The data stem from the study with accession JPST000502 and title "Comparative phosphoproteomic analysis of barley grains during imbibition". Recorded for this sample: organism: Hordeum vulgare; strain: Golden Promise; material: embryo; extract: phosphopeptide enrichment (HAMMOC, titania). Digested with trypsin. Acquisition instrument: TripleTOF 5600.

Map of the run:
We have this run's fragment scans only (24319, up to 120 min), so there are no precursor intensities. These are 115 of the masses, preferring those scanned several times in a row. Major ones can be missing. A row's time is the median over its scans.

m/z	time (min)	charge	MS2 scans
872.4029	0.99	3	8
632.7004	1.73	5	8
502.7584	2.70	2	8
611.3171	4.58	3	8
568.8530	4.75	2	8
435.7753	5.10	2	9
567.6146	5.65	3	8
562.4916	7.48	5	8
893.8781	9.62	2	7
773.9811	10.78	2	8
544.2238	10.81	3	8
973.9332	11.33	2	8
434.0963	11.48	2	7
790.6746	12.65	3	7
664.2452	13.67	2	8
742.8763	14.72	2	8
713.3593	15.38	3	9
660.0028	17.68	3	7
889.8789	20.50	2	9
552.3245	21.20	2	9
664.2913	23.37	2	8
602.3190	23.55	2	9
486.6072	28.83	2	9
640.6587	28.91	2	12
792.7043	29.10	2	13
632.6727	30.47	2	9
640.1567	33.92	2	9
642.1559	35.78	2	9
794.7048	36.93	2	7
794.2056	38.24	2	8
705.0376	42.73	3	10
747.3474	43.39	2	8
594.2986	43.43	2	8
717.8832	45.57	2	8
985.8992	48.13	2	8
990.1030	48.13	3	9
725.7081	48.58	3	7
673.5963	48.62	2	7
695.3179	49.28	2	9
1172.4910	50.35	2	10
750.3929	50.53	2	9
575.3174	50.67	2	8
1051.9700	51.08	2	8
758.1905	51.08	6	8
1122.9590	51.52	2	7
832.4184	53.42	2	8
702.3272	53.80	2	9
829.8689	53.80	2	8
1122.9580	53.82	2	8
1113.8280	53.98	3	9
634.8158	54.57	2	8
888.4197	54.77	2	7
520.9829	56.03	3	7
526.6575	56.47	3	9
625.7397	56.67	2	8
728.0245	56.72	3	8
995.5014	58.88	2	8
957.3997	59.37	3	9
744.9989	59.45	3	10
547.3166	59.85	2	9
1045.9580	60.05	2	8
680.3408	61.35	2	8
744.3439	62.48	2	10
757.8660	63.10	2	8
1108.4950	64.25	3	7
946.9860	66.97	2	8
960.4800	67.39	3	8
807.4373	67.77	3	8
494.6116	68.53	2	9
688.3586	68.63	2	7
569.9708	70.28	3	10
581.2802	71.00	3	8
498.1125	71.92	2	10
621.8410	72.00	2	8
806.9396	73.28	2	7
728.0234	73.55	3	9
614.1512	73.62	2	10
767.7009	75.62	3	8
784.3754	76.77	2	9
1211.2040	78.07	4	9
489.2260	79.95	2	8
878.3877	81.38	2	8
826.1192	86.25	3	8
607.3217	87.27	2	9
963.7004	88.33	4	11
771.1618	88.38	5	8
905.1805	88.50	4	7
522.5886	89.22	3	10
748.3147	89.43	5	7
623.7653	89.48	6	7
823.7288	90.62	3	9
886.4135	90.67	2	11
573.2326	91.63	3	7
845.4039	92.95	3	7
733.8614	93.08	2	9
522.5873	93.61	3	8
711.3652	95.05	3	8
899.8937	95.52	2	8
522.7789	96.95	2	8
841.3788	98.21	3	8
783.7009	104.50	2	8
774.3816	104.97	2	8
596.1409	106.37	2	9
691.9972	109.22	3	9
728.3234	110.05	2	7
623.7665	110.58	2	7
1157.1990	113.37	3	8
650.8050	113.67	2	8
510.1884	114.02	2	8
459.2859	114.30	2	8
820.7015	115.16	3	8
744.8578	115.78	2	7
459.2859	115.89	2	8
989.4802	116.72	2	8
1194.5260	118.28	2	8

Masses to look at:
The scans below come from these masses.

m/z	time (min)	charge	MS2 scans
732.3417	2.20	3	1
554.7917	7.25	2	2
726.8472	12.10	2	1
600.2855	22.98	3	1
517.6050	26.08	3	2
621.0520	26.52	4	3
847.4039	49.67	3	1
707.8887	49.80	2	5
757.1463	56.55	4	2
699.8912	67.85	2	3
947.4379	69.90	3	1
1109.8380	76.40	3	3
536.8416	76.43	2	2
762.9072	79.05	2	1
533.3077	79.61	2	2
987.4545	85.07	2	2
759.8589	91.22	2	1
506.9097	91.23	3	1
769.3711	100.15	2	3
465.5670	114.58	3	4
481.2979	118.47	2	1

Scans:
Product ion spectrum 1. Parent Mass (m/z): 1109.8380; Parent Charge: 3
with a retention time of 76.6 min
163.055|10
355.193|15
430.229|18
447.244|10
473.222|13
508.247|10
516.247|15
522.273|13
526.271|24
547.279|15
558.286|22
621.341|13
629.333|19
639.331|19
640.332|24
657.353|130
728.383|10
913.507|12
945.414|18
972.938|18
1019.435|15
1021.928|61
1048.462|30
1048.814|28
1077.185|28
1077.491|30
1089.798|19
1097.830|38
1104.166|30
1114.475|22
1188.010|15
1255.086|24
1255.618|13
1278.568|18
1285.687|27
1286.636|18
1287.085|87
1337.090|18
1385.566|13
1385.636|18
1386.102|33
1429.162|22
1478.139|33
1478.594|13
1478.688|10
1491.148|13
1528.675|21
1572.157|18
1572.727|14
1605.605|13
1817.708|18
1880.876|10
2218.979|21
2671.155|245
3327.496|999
Sequences that fit:
- ALSTGQVPAEFALPKPDTNM[+15.9949]AEAS[+79.9663]EEAEAEK, probability 85%
Marked peaks:
3327.496 precursor
2671.155 y24
657.353 b7
1287.085 y24-H3PO4^2
1021.928 y18^2
1478.139 y27^2
1104.166 precursor-NH3^3
1048.462 y29^3
1077.185 precursor-H3PO4^3
1285.687 b13
640.332 b7-NH3
558.286 b6
1429.162 y27-H3PO4^2
1528.675 y28^2
629.333 PAEFAL internal
430.229 b5
945.414 y9-H3PO4
1385.636 y25^2
1817.708 y16
972.938 y18-H3PO4^2
1278.568 y23-H2O^2
355.193 b4-H2O
516.247 PAEFA internal
547.279 y5
1491.148 b28^2
1605.605 y14

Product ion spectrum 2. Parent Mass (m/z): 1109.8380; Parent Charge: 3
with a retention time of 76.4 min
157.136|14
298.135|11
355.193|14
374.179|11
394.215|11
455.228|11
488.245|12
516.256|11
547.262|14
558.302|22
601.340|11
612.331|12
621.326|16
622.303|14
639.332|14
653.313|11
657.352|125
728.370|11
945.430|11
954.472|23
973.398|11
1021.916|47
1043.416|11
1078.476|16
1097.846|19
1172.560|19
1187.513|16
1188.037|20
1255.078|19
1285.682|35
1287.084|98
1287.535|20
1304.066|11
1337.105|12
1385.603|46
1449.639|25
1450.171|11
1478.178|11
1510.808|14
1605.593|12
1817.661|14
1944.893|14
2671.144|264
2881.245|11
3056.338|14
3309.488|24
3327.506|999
Same precursor as scan 1 and at about the same time. The peaks in common include scan 1's b7, b13, y14, y18^2 and y24.
Sequences that fit:
- ALSTGQVPAEFALPKPDTNM[+15.9949]AEAS[+79.9663]EEAEAEK, probability 85%
Marked peaks:
3327.506 precursor
2671.144 y24
657.352 b7
1287.084 y24-H3PO4^2
1021.916 y18^2
1385.603 y25^2
1285.682 b13
1449.639 y26^2
954.472 b10
1287.535 y23^2
1187.513 y21^2
1078.476 y19^2
1817.661 y16
157.136 a2
355.193 b4-H2O
547.262 y5
1510.808 b15
3056.338 y28
1605.593 y14
945.430 y9-H3PO4
973.398 y17^2
1478.178 y27^2
2881.245 y26-NH3

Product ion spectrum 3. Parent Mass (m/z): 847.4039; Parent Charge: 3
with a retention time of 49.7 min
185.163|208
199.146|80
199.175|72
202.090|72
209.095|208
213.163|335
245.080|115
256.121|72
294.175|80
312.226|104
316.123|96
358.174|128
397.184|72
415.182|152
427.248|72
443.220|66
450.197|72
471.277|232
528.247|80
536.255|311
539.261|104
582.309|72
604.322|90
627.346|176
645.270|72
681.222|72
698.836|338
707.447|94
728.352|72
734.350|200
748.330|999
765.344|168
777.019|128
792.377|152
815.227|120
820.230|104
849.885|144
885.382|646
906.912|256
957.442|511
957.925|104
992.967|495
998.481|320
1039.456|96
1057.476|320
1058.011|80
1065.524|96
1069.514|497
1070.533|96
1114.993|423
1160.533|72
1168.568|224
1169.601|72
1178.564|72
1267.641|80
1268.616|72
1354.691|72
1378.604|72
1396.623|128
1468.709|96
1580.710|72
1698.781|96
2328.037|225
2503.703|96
Sequences that fit:
- LVVDEATNDDNSVVALHPDTMER, probability 99%
Marked peaks:
748.330 y6
885.382 y7
957.442 b9
1069.514 y9
992.967 y18^2
1114.993 y20^2
213.163 b2
998.481 y8
1057.476 y19^2
536.255 y4
906.912 y16^2
2328.037 y21
1168.568 y10
185.163 a2
209.095 y3-H2O^2
627.346 b6
415.182 VDEA internal
792.377 y14^2
849.885 y15^2
312.226 b3
1468.709 y13
1698.781 y15
199.146 VV internal
1267.641 y11
427.248 b4
1354.691 y12

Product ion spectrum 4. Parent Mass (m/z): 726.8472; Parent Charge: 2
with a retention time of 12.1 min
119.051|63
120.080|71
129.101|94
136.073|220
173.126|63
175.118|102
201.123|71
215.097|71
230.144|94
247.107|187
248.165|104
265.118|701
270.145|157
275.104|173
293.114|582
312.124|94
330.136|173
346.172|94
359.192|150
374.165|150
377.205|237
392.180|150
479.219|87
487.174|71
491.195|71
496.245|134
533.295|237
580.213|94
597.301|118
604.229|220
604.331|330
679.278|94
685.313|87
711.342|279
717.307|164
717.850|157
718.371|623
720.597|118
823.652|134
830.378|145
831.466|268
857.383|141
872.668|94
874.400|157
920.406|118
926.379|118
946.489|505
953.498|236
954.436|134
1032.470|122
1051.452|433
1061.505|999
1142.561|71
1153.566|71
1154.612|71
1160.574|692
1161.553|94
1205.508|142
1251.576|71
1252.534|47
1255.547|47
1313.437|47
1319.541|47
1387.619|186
Sequences that fit:
- EYVDDINAGVETK, probability 99%
Marked peaks:
1061.505 y10
265.118 a2
1160.574 y11
718.371 y7
293.114 b2
946.489 y9
604.331 y6
831.466 y8
377.205 y3
533.295 y5
136.073 imm. Y
604.229 b5-H2O
275.104 b2-H2O
717.307 b6-H2O
717.850 precursor-H2O^2
359.192 y3-H2O
374.165 b3-H2O
392.180 b3
1205.508 b11
920.406 b8
248.165 y2
129.101 y1-H2O
1142.561 y11-H2O

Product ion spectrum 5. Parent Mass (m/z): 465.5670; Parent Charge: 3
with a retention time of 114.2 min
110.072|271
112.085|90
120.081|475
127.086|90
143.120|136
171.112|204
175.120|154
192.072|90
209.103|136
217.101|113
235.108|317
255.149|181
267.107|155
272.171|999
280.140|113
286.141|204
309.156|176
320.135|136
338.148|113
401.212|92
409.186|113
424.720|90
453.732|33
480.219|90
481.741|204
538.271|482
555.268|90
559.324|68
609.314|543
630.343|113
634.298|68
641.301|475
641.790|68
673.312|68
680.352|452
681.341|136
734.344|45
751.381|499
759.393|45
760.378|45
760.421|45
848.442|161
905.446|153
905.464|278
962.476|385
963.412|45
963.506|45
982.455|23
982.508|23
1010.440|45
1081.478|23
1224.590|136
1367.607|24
Sequences that fit:
- LGDFGGPAAAHEPR, probability 99%
Marked peaks:
272.171 y2
609.314 y5
751.381 y7
538.271 y4
120.081 imm. F
641.301 y13^2
680.352 y6
962.476 y10
905.464 y9
110.072 imm. H
171.112 b2
286.141 b3
481.741 y10^2
255.149 y2-NH3
848.442 y8
267.107 HE internal
175.120 y1
143.120 a2
209.103 AH internal
1224.590 y12
280.140 AAH internal
401.212 y3
112.085 imm. R-NH3
424.720 y8^2
555.268 y11^2
734.344 y7-NH3

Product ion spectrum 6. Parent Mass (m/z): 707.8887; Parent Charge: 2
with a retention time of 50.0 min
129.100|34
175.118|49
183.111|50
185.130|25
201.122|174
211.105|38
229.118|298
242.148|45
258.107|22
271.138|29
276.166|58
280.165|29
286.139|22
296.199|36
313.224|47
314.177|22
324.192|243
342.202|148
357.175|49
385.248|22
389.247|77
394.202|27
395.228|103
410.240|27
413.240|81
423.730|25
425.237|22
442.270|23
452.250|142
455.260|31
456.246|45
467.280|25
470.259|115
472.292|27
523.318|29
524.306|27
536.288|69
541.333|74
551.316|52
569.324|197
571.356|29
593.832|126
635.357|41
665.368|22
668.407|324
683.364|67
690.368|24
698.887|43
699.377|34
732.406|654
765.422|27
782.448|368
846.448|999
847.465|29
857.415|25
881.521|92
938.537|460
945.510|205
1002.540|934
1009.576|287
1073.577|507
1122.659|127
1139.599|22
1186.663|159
Sequences that fit:
- EVLAGVNPVM[+15.9949]ITR, probability 99%
Marked peaks:
846.448 y7
1002.540 y9
732.406 y6
1073.577 y10
938.537 y9-CH4SO
782.448 y7-CH4SO
668.407 y6-CH4SO
229.118 b2
1009.576 y10-CH4SO
324.192 b3-H2O
945.510 y8
569.324 b6
201.122 a2
1186.663 y11
342.202 b3
452.250 b5-H2O
1122.659 y11-CH4SO
593.832 y11^2
470.259 b5
395.228 b4-H2O
881.521 y8-CH4SO
413.240 b4
389.247 y3
541.333 a6
536.288 y4
683.364 b7
276.166 y2
551.316 b6-H2O
175.118 y1
242.148 LAG internal
698.887 precursor-H2O^2
635.357 y5
211.105 b2-H2O
699.377 precursor-NH3^2
571.356 y5-CH4SO
271.138 GVN internal
410.240 VNPV internal
423.730 y7^2
665.368 b7-H2O
1139.599 b11

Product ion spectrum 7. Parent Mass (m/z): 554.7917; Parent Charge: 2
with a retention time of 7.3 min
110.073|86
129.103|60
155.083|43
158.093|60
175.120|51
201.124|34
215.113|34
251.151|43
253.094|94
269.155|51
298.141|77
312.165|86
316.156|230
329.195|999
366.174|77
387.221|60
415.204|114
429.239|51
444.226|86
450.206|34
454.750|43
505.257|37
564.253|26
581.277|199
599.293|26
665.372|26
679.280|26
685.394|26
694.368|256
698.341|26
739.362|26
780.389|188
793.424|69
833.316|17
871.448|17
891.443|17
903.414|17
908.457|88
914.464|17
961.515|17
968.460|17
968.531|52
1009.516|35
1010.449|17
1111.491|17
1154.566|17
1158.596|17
Sequences that fit:
- VTDVIHDPGR, probability 99%
Marked peaks:
329.195 y3
694.368 y6
316.156 b3
581.277 y5
780.389 b7
253.094 HD internal
908.457 y8
312.165 y3-NH3
444.226 y4
110.073 imm. H
298.141 b3-H2O
793.424 y7
158.093 y1-NH3
175.120 y1
429.239 TDVI internal
155.083 PG internal
251.151 IH internal
505.257 y9^2
1009.516 y9
201.124 b2
215.113 y2-NH3
564.253 y5-NH3
665.372 b6
891.443 y8-NH3

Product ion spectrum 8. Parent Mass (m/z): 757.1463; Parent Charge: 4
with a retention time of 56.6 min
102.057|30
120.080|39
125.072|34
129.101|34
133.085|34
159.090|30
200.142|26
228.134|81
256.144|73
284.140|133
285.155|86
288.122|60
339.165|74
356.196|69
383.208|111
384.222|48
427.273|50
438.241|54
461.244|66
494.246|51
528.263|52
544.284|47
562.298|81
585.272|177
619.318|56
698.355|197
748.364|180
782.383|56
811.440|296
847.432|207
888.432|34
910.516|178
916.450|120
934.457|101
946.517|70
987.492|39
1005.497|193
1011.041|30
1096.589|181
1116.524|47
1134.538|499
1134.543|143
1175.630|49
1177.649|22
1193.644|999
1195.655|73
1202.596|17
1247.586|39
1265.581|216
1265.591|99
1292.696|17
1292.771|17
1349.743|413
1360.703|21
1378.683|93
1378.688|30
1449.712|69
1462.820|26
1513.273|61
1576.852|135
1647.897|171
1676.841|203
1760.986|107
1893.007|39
Sequences that fit:
- KGGAFTGEVSAEMLANLGVPWVILGHSER, probability 99%
Marked peaks:
1193.644 y10
1349.743 y12
811.440 y7
1265.581 b13
847.432 b9
1676.841 b17
698.355 y6
1005.497 b11
1096.589 y9
748.364 b8
910.516 y8
585.272 y5
1647.897 y15
1134.543 b12
1576.852 y14
284.140 y5-H2O^2
916.450 b10-H2O
383.208 VPW internal
1760.986 y16
934.457 b10
1378.683 b14
285.155 NLG internal
228.134 NL internal
562.298 b6
946.517 y17^2
356.196 ANLG internal
1449.712 b15
461.244 b5
288.122 TGE internal
619.318 b7
782.383 b16^2
528.263 y4
494.246 b11-H2O^2
1175.630 y10-H2O
384.222 NLGV internal
544.284 b6-H2O
1116.524 b12-H2O
120.080 imm. F
987.492 b11-H2O
1247.586 b13-H2O
159.090 imm. W
1011.041 y18^2
200.142 NL-CO internal
1462.820 y13
1292.696 y11

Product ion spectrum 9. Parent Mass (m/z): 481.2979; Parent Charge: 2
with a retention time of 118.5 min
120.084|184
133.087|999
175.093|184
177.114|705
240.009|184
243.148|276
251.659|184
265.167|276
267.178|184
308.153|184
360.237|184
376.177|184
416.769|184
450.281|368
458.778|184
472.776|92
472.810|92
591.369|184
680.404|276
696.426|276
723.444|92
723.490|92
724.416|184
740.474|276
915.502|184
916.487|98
Sequences that fit: none found

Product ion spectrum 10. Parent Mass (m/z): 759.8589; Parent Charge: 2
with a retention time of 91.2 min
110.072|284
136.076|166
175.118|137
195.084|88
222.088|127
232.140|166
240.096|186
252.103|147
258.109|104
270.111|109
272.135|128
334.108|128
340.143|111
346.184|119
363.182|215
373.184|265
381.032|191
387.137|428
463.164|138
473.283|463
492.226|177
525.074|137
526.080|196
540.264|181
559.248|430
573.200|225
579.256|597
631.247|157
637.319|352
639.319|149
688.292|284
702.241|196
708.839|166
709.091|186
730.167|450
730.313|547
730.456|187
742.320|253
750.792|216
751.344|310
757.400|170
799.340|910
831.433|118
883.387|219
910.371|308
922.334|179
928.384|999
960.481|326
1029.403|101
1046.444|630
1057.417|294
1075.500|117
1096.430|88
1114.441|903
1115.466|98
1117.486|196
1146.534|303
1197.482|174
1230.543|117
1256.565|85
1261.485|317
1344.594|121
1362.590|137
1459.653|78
Sequences that fit:
- RTDADEAATDAINR, probability 99%
Marked peaks:
1046.444 b10
473.283 y4
559.248 b5
960.481 y9
751.344 precursor-NH3^2
1146.534 y11
688.292 b6
373.184 b3
1117.486 b11
175.118 y1
1362.590 y13
272.135 y2-NH3
1344.594 b13
831.433 y8
1075.500 y10
1230.543 b12
1029.403 b10-NH3
Likely co-fragmented peptide: EQM[+15.9949]GEEGYSEMGR, 2+, precursor 759.79. Ions: y2 232.140, b2 258.109, y3 363.182, y4 492.226, y5 579.256, y6 742.320, y7 799.340, y8 928.384, y10 1114.441, y11 1261.485

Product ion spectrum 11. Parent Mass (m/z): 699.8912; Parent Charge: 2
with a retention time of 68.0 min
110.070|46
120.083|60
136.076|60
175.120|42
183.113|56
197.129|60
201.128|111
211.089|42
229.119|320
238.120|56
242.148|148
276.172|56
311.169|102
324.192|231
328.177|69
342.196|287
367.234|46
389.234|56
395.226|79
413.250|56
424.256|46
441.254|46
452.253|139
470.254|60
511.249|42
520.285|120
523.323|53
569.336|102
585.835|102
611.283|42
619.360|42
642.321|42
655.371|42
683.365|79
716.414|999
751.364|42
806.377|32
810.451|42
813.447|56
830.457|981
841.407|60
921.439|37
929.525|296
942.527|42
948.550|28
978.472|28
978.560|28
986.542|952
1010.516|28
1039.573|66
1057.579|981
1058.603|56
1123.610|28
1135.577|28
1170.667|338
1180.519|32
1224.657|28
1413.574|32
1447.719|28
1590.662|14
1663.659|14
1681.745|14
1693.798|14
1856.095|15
Compared with scan 6, the neutral mass is about 15.99 Da lighter. Recurring here: scan 6's b2, b3, b5, b6, b7, y1 and y2. Shifted by that mass: scan 6's b11 to 1123.610, y4 to 520.285, y5 to 619.360, y6 to 716.414, y7 to 830.457.
Sequences that fit:
- EVLAGVNPVMITR, probability 99%
Marked peaks:
716.414 y6
1057.579 y10
830.457 y7
986.542 y9
1170.667 y11
229.119 b2
929.525 y8
342.196 b3
324.192 b3-H2O
242.148 LAG internal
452.253 b5-H2O
520.285 y4
311.169 VNP internal
569.336 b6
585.835 y11^2
395.226 b4-H2O
683.365 b7
1039.573 y10-H2O
197.129 PV internal
470.254 b5
276.172 y2
441.254 PVMI internal
175.120 y1
619.360 y5
655.371 a7
1010.516 b10
1123.610 b11
1224.657 b12

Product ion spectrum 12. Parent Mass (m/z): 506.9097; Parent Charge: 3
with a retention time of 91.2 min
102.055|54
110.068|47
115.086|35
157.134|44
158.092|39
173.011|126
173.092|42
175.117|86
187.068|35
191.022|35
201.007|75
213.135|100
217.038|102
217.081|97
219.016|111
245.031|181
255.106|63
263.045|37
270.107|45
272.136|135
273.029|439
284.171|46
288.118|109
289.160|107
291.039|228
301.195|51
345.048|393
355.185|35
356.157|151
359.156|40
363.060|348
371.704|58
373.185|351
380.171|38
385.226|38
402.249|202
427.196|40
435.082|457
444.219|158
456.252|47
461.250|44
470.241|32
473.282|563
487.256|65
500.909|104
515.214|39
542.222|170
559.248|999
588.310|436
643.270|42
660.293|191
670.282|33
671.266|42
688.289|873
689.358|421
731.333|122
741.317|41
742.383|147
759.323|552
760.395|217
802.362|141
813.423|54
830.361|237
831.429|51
Same neutral mass as scan 10, in a different charge state and at about the same time. Recurring here: that scan's b3, b5, b6, y1, y4 and y8.
Sequences that fit:
- RTDADEAATDAINR, probability 99%
Marked peaks:
559.248 b5
688.289 b6
473.282 y4
759.323 b7
588.310 y5
689.358 y6
373.185 b3
830.361 b8
760.395 y7
402.249 y3
660.293 a6
542.222 b5-NH3
444.219 b4
356.157 b3-NH3
742.383 y7-H2O
272.136 y2-NH3
731.333 a7
288.118 TDA internal
289.160 y2
500.909 precursor-H2O^3
217.081 TD internal
175.117 y1
102.055 imm. E
813.423 y8-H2O
831.429 y8
456.252 y4-NH3
270.107 TDA-H2O internal
671.266 b6-NH3
173.092 AT internal
741.317 b7-H2O
427.196 b4-NH3
359.156 AATD internal
158.092 y1-NH3
515.214 b10-NH3^2
380.171 b7^2
670.282 b6-H2O

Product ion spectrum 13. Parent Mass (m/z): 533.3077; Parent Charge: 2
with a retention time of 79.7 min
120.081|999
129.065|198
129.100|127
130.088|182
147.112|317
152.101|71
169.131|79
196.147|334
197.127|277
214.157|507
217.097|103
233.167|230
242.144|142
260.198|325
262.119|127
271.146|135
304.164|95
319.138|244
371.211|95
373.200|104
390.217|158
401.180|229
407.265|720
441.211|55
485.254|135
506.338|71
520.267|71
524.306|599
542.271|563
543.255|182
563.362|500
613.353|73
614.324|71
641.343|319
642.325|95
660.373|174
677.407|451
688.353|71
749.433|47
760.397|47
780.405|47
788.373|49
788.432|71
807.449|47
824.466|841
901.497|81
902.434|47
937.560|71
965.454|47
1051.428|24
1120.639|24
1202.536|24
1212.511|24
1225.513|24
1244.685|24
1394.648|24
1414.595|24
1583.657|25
Sequences that fit:
- QIFNGVFLK, probability 99%
Marked peaks:
120.081 imm. F
824.466 y7
407.265 y3
524.306 precursor-H2O^2
542.271 b5-H2O
214.157 a2
563.362 y5
677.407 y6
260.198 y2
641.343 b6-H2O
147.112 y1
543.255 b5-NH3
130.088 y1-NH3
660.373 y6-NH3
485.254 b4-H2O
262.119 FN internal
371.211 b3-H2O
642.325 b6-NH3
901.497 b8-H2O
506.338 y4
937.560 y8
807.449 y7-NH3

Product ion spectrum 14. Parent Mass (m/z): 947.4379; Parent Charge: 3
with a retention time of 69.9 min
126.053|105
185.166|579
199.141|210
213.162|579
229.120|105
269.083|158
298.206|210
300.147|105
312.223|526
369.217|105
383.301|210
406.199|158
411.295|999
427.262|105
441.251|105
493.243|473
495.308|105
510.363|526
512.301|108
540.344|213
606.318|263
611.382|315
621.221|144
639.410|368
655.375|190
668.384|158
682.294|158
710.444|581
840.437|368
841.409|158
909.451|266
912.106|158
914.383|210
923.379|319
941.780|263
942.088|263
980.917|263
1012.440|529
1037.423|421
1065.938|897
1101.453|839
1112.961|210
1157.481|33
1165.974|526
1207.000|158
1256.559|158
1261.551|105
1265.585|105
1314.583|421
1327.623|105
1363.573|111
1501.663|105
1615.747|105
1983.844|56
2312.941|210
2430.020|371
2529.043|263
Sequences that fit:
- LVVLVDAM[+15.9949]S[+79.9663]S[+79.9663]KQLEEEAAEGFSRR, probability 20%
- LVVLVDAM[+15.9949]SS[+79.9663]KQLEEEAAEGFS[+79.9663]RR, probability 20%
- LVVLVDAM[+15.9949]S[+79.9663]SKQLEEEAAEGFS[+79.9663]RR, probability 15%
Positional isomers that this scan does not fully resolve.
Marked peaks, taking the likeliest candidate:
411.295 VVLV internal
1065.938 y17^2
1101.453 y18^2
710.444 b7
185.166 a2
213.162 b2
312.223 b3
1314.583 y22^2
639.410 b6
2529.043 y21
1265.585 y22-H3PO4^2
1983.844 y16

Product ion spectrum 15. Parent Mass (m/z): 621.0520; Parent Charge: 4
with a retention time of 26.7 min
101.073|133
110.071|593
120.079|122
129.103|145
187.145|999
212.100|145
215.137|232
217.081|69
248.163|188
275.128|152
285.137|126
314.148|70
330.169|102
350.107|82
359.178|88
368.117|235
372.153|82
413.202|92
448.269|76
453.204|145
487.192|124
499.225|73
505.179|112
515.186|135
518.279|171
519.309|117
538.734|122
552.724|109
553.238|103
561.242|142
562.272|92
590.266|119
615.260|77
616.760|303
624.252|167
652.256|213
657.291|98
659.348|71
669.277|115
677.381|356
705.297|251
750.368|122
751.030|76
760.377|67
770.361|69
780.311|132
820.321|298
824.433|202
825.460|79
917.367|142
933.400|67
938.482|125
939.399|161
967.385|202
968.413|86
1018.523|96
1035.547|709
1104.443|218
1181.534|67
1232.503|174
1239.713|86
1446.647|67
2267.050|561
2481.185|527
Sequences that fit:
- TLDTVHHDDFHQPNFGTASITK, probability 90%
Marked peaks:
187.145 a2
1035.547 y10
110.071 imm. H
2267.050 y20
2481.185 precursor
677.381 y7
215.137 b2
248.163 y2
518.279 y10^2
275.128 HH internal
129.103 y1-H2O
515.186 HDDF internal
285.137 FH internal
938.482 y9
120.079 imm. F
519.309 y5
505.179 HHDD internal
330.169 b3
1018.523 y10-NH3
413.202 b4-H2O
448.269 y4
217.081 DT internal
1446.647 b12
1181.534 b10

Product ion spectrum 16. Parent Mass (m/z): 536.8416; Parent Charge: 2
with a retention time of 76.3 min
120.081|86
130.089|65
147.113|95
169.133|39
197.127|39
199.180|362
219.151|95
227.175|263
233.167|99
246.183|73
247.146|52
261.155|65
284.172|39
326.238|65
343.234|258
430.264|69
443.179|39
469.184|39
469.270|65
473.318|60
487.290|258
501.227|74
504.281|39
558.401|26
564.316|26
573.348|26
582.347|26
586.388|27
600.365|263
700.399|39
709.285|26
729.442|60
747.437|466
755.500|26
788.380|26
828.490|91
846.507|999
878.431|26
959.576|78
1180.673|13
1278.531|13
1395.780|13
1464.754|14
Sequences that fit:
- IIVFIGSPVK, probability 99%
Marked peaks:
846.507 y8
747.437 y7
199.180 a2
227.175 b2
600.365 y6
343.234 y3
487.290 y5
147.113 y1
828.490 y8-H2O
120.081 imm. F
959.576 y9
246.183 y2
430.264 y4
326.238 b3
469.270 y5-H2O
473.318 b4
729.442 y7-H2O
169.133 PV-CO internal
197.127 PV internal
586.388 b5
558.401 a5

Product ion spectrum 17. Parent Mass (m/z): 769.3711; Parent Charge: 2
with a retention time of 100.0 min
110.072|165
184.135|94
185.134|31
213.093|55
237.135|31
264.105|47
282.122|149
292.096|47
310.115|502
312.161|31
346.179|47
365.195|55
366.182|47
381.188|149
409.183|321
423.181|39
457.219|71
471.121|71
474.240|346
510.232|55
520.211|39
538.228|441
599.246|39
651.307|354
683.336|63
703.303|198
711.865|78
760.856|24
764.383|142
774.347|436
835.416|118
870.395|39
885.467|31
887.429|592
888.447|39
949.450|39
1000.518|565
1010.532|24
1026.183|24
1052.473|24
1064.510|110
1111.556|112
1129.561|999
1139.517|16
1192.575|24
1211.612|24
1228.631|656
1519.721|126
Sequences that fit:
- DGHVEILKY[+79.9663]DLR, probability 99%
Marked peaks:
1129.561 y8
1228.631 y9
887.429 y6
1000.518 y7
310.115 b3
538.228 b5
774.347 y5
651.307 b6
409.183 b4
110.072 imm. H
282.122 a3
381.188 a4
764.383 b7
1111.556 y8-H2O
711.865 y11^2
683.336 y10^2
510.232 a5
520.211 b5-H2O
870.395 y6-NH3
237.135 HV internal
1211.612 y9-NH3
760.856 precursor-NH3^2

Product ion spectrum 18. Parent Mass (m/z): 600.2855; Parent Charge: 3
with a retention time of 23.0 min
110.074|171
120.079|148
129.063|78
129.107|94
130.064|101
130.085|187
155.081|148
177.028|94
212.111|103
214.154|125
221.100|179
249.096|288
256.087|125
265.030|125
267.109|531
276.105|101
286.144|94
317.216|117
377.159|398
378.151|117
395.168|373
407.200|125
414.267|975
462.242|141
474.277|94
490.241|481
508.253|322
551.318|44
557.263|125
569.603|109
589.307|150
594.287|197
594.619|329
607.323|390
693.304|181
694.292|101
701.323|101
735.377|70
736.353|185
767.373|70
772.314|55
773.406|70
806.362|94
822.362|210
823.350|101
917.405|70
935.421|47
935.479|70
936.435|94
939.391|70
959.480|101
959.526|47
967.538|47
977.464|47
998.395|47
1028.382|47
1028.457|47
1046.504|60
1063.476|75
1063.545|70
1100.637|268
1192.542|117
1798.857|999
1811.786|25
Sequences that fit:
- EHQIVEQLC[+305.0682]PGLK, probability 90%
Marked peaks:
1798.857 precursor
414.267 y4
267.109 b2
490.241 b4-H2O
377.159 b3-H2O
607.323 b5
395.168 b3
594.619 precursor-NH3^3
508.253 b4
249.096 b2-H2O
822.362 y5
594.287 precursor-H2O^3
130.085 y1-NH3
736.353 b6
693.304 b9^2
110.074 imm. H
589.307 b5-H2O
155.081 PG internal
317.216 y3
1192.542 y8
959.480 b8-H2O
1063.476 y7
935.421 y6

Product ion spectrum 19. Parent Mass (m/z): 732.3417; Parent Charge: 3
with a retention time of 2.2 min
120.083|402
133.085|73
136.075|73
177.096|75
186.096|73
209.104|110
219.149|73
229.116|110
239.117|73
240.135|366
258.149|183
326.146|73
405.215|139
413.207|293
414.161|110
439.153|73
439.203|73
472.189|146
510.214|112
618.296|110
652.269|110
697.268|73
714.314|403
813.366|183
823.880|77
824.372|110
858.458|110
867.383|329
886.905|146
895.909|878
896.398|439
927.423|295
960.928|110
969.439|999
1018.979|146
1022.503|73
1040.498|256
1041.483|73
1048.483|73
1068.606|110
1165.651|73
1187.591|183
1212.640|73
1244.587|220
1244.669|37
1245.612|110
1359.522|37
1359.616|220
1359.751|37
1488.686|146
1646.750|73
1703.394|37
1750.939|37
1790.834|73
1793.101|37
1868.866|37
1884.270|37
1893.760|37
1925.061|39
Sequences that fit:
- ASVFGSSAEDGFLNVWDHEK, probability 99%
Marked peaks:
969.439 y17^2
895.909 y16^2
714.314 y5
120.083 imm. F
240.135 b3-H2O
867.383 y15^2
927.423 y7
413.207 y3
1040.498 y8
1359.616 y11
1244.587 y10
258.149 b3
1187.591 y9
886.905 y16-H2O^2
1018.979 y18^2
1488.686 y12
405.215 b4
618.296 b7-H2O
960.928 y17-NH3^2
823.880 y14^2
1022.503 y8-H2O
1646.750 y14
1790.834 y16

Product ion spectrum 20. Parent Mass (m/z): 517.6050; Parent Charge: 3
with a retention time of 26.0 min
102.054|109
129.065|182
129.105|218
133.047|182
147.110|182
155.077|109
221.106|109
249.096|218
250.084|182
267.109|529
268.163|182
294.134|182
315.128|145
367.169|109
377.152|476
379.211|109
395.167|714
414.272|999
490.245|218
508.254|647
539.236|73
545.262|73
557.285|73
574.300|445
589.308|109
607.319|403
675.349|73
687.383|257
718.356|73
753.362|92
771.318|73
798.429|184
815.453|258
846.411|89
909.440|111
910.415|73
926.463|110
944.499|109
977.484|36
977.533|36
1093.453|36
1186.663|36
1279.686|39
Compared with scan 18, this peptide measures about 248.04 Da lighter. The peaks in common include that scan's b2, b3, b4, b5 and y4. Shifted by that mass: that scan's y6 to 687.383, y7 to 815.453, y8 to 944.499.
Sequences that fit:
- EHQIVEQLC[+57.0215]PGLK, probability 99%
Marked peaks:
414.272 y4
395.167 b3
508.254 b4
267.109 b2
377.152 b3-H2O
574.300 y5
607.319 b5
815.453 y7
687.383 y6
249.096 b2-H2O
490.245 b4-H2O
798.429 y7-NH3
147.110 y1
926.463 y8-H2O
102.054 a1
367.169 a3
379.211 HQI internal
589.308 b5-H2O
944.499 y8
846.411 b7-H2O
557.285 y5-NH3
718.356 b6-H2O

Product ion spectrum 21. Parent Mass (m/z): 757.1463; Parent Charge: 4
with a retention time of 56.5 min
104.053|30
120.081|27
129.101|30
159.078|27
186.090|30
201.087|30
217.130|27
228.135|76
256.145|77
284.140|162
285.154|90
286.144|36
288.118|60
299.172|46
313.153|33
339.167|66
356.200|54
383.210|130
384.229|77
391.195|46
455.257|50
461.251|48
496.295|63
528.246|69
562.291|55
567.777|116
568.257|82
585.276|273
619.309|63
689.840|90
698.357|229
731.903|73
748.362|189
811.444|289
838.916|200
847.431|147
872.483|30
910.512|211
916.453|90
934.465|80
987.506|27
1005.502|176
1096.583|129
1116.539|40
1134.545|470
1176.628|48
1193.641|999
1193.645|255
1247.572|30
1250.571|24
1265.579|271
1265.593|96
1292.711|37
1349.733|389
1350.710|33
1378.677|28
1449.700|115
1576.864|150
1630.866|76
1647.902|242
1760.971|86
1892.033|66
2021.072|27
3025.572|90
The same precursor as scan 8 and at about the same time. The peaks in common include scan 8's y8, y9, y10, y11, y12, y14, y15 and y16.
Sequences that fit:
- KGGAFTGEVSAEMLANLGVPWVILGHSER, probability 99%
Marked peaks:
1193.641 y10
1134.545 b12
1349.733 y12
811.444 y7
585.276 y5
1265.579 b13
1647.902 y15
698.357 y6
910.512 y8
838.916 b17^2
748.362 b8
1005.502 b11
284.140 y5-H2O^2
1576.864 y14
847.431 b9
383.210 VPW internal
1096.583 y9
567.777 b12^2
1449.700 b15
916.453 b10-H2O
285.154 NLG internal
689.840 b14^2
3025.572 precursor
1760.971 y16
568.257 y5-NH3
934.465 b10
228.135 NL internal
1630.866 y15-NH3
731.903 y13^2
528.246 y4
1892.033 y17
496.295 PWVI internal
288.118 TGE internal
562.291 b6
1176.628 y10-NH3
461.251 b5
299.172 LAN internal
391.195 y3
1116.539 b12-H2O
1292.711 y11
104.053 imm. M
186.090 AN internal
201.087 AE internal
872.483 y16-NH3^2
1247.572 b13-H2O
1378.677 b14
987.506 b11-H2O
159.078 TG internal
120.081 imm. F
2021.072 y18

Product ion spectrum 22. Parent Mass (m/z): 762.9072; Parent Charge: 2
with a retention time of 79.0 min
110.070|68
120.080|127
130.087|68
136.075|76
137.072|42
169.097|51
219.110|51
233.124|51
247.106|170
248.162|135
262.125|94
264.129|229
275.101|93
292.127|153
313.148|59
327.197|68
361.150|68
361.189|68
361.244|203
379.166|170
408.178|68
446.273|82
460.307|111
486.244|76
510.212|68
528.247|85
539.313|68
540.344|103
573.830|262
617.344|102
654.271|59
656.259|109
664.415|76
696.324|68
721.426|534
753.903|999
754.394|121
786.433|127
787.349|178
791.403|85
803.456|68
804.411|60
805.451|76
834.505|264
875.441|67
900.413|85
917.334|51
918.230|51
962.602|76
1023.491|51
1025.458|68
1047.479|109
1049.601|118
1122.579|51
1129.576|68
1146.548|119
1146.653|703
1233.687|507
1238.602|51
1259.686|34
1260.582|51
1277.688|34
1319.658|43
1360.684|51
Sequences that fit:
- QYSPSQIGGFVLTK, probability 99%
Marked peaks:
753.903 precursor-H2O^2
1146.653 y11
721.426 y7
1233.687 y12
834.505 y8
573.830 y11^2
264.129 a2
361.244 y3
787.349 b7-NH3
379.166 b3
292.127 b2
248.162 y2
120.080 imm. F
754.394 precursor-NH3^2
1146.548 b11-H2O
1049.601 y10
460.307 y4
1047.479 b10-H2O
617.344 y12^2
275.101 b2-NH3
900.413 b9-H2O
136.075 imm. Y
664.415 y6
361.189 GGFV internal
361.150 b3-H2O
130.087 y1-NH3
1360.684 b13-H2O

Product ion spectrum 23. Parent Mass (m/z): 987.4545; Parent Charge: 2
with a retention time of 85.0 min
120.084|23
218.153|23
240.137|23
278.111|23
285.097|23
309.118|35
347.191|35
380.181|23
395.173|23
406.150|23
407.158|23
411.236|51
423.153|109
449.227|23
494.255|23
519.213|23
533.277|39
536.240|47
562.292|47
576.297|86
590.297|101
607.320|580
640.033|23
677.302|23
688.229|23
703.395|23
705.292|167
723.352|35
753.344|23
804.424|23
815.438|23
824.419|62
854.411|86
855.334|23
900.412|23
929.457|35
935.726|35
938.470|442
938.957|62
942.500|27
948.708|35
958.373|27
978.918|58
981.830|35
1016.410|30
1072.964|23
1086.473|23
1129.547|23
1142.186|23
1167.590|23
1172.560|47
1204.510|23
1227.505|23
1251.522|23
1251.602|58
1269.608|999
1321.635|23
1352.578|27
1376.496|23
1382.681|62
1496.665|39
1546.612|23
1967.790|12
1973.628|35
Sequences that fit:
- VS[+79.9663]PNNIPSNFTFGATEAK, probability 99%
Marked peaks:
1269.608 y12
607.320 b6-H3PO4
938.470 precursor-H3PO4^2
705.292 b6
576.297 y6
854.411 y16^2
824.419 y8
1382.681 y13
1251.602 y12-H2O
1172.560 y11
347.191 y3
120.084 imm. F
218.153 y2
677.302 a6
1251.522 b11

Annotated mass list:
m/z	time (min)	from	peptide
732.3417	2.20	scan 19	ASVFGSSAEDGFLNVWDHEK
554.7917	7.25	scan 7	VTDVIHDPGR
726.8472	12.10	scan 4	EYVDDINAGVETK
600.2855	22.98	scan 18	EHQIVEQLC[+305.0682]PGLK
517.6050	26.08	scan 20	EHQIVEQLC[+57.0215]PGLK
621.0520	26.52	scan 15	TLDTVHHDDFHQPNFGTASITK
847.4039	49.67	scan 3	LVVDEATNDDNSVVALHPDTMER
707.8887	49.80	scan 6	EVLAGVNPVM[+15.9949]ITR
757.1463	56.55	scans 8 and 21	KGGAFTGEVSAEMLANLGVPWVILGHSER
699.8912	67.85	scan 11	EVLAGVNPVMITR
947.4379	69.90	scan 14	LVVLVDAM[+15.9949]S[+79.9663]S[+79.9663]KQLEEEAAEGFSRR (only a guess)
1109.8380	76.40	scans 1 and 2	ALSTGQVPAEFALPKPDTNM[+15.9949]AEAS[+79.9663]EEAEAEK
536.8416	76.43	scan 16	IIVFIGSPVK
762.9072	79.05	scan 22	QYSPSQIGGFVLTK
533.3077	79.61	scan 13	QIFNGVFLK
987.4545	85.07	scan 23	VS[+79.9663]PNNIPSNFTFGATEAK
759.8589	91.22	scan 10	RTDADEAATDAINR
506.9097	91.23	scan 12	RTDADEAATDAINR
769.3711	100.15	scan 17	DGHVEILKY[+79.9663]DLR
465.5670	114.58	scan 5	LGDFGGPAAAHEPR
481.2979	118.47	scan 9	no label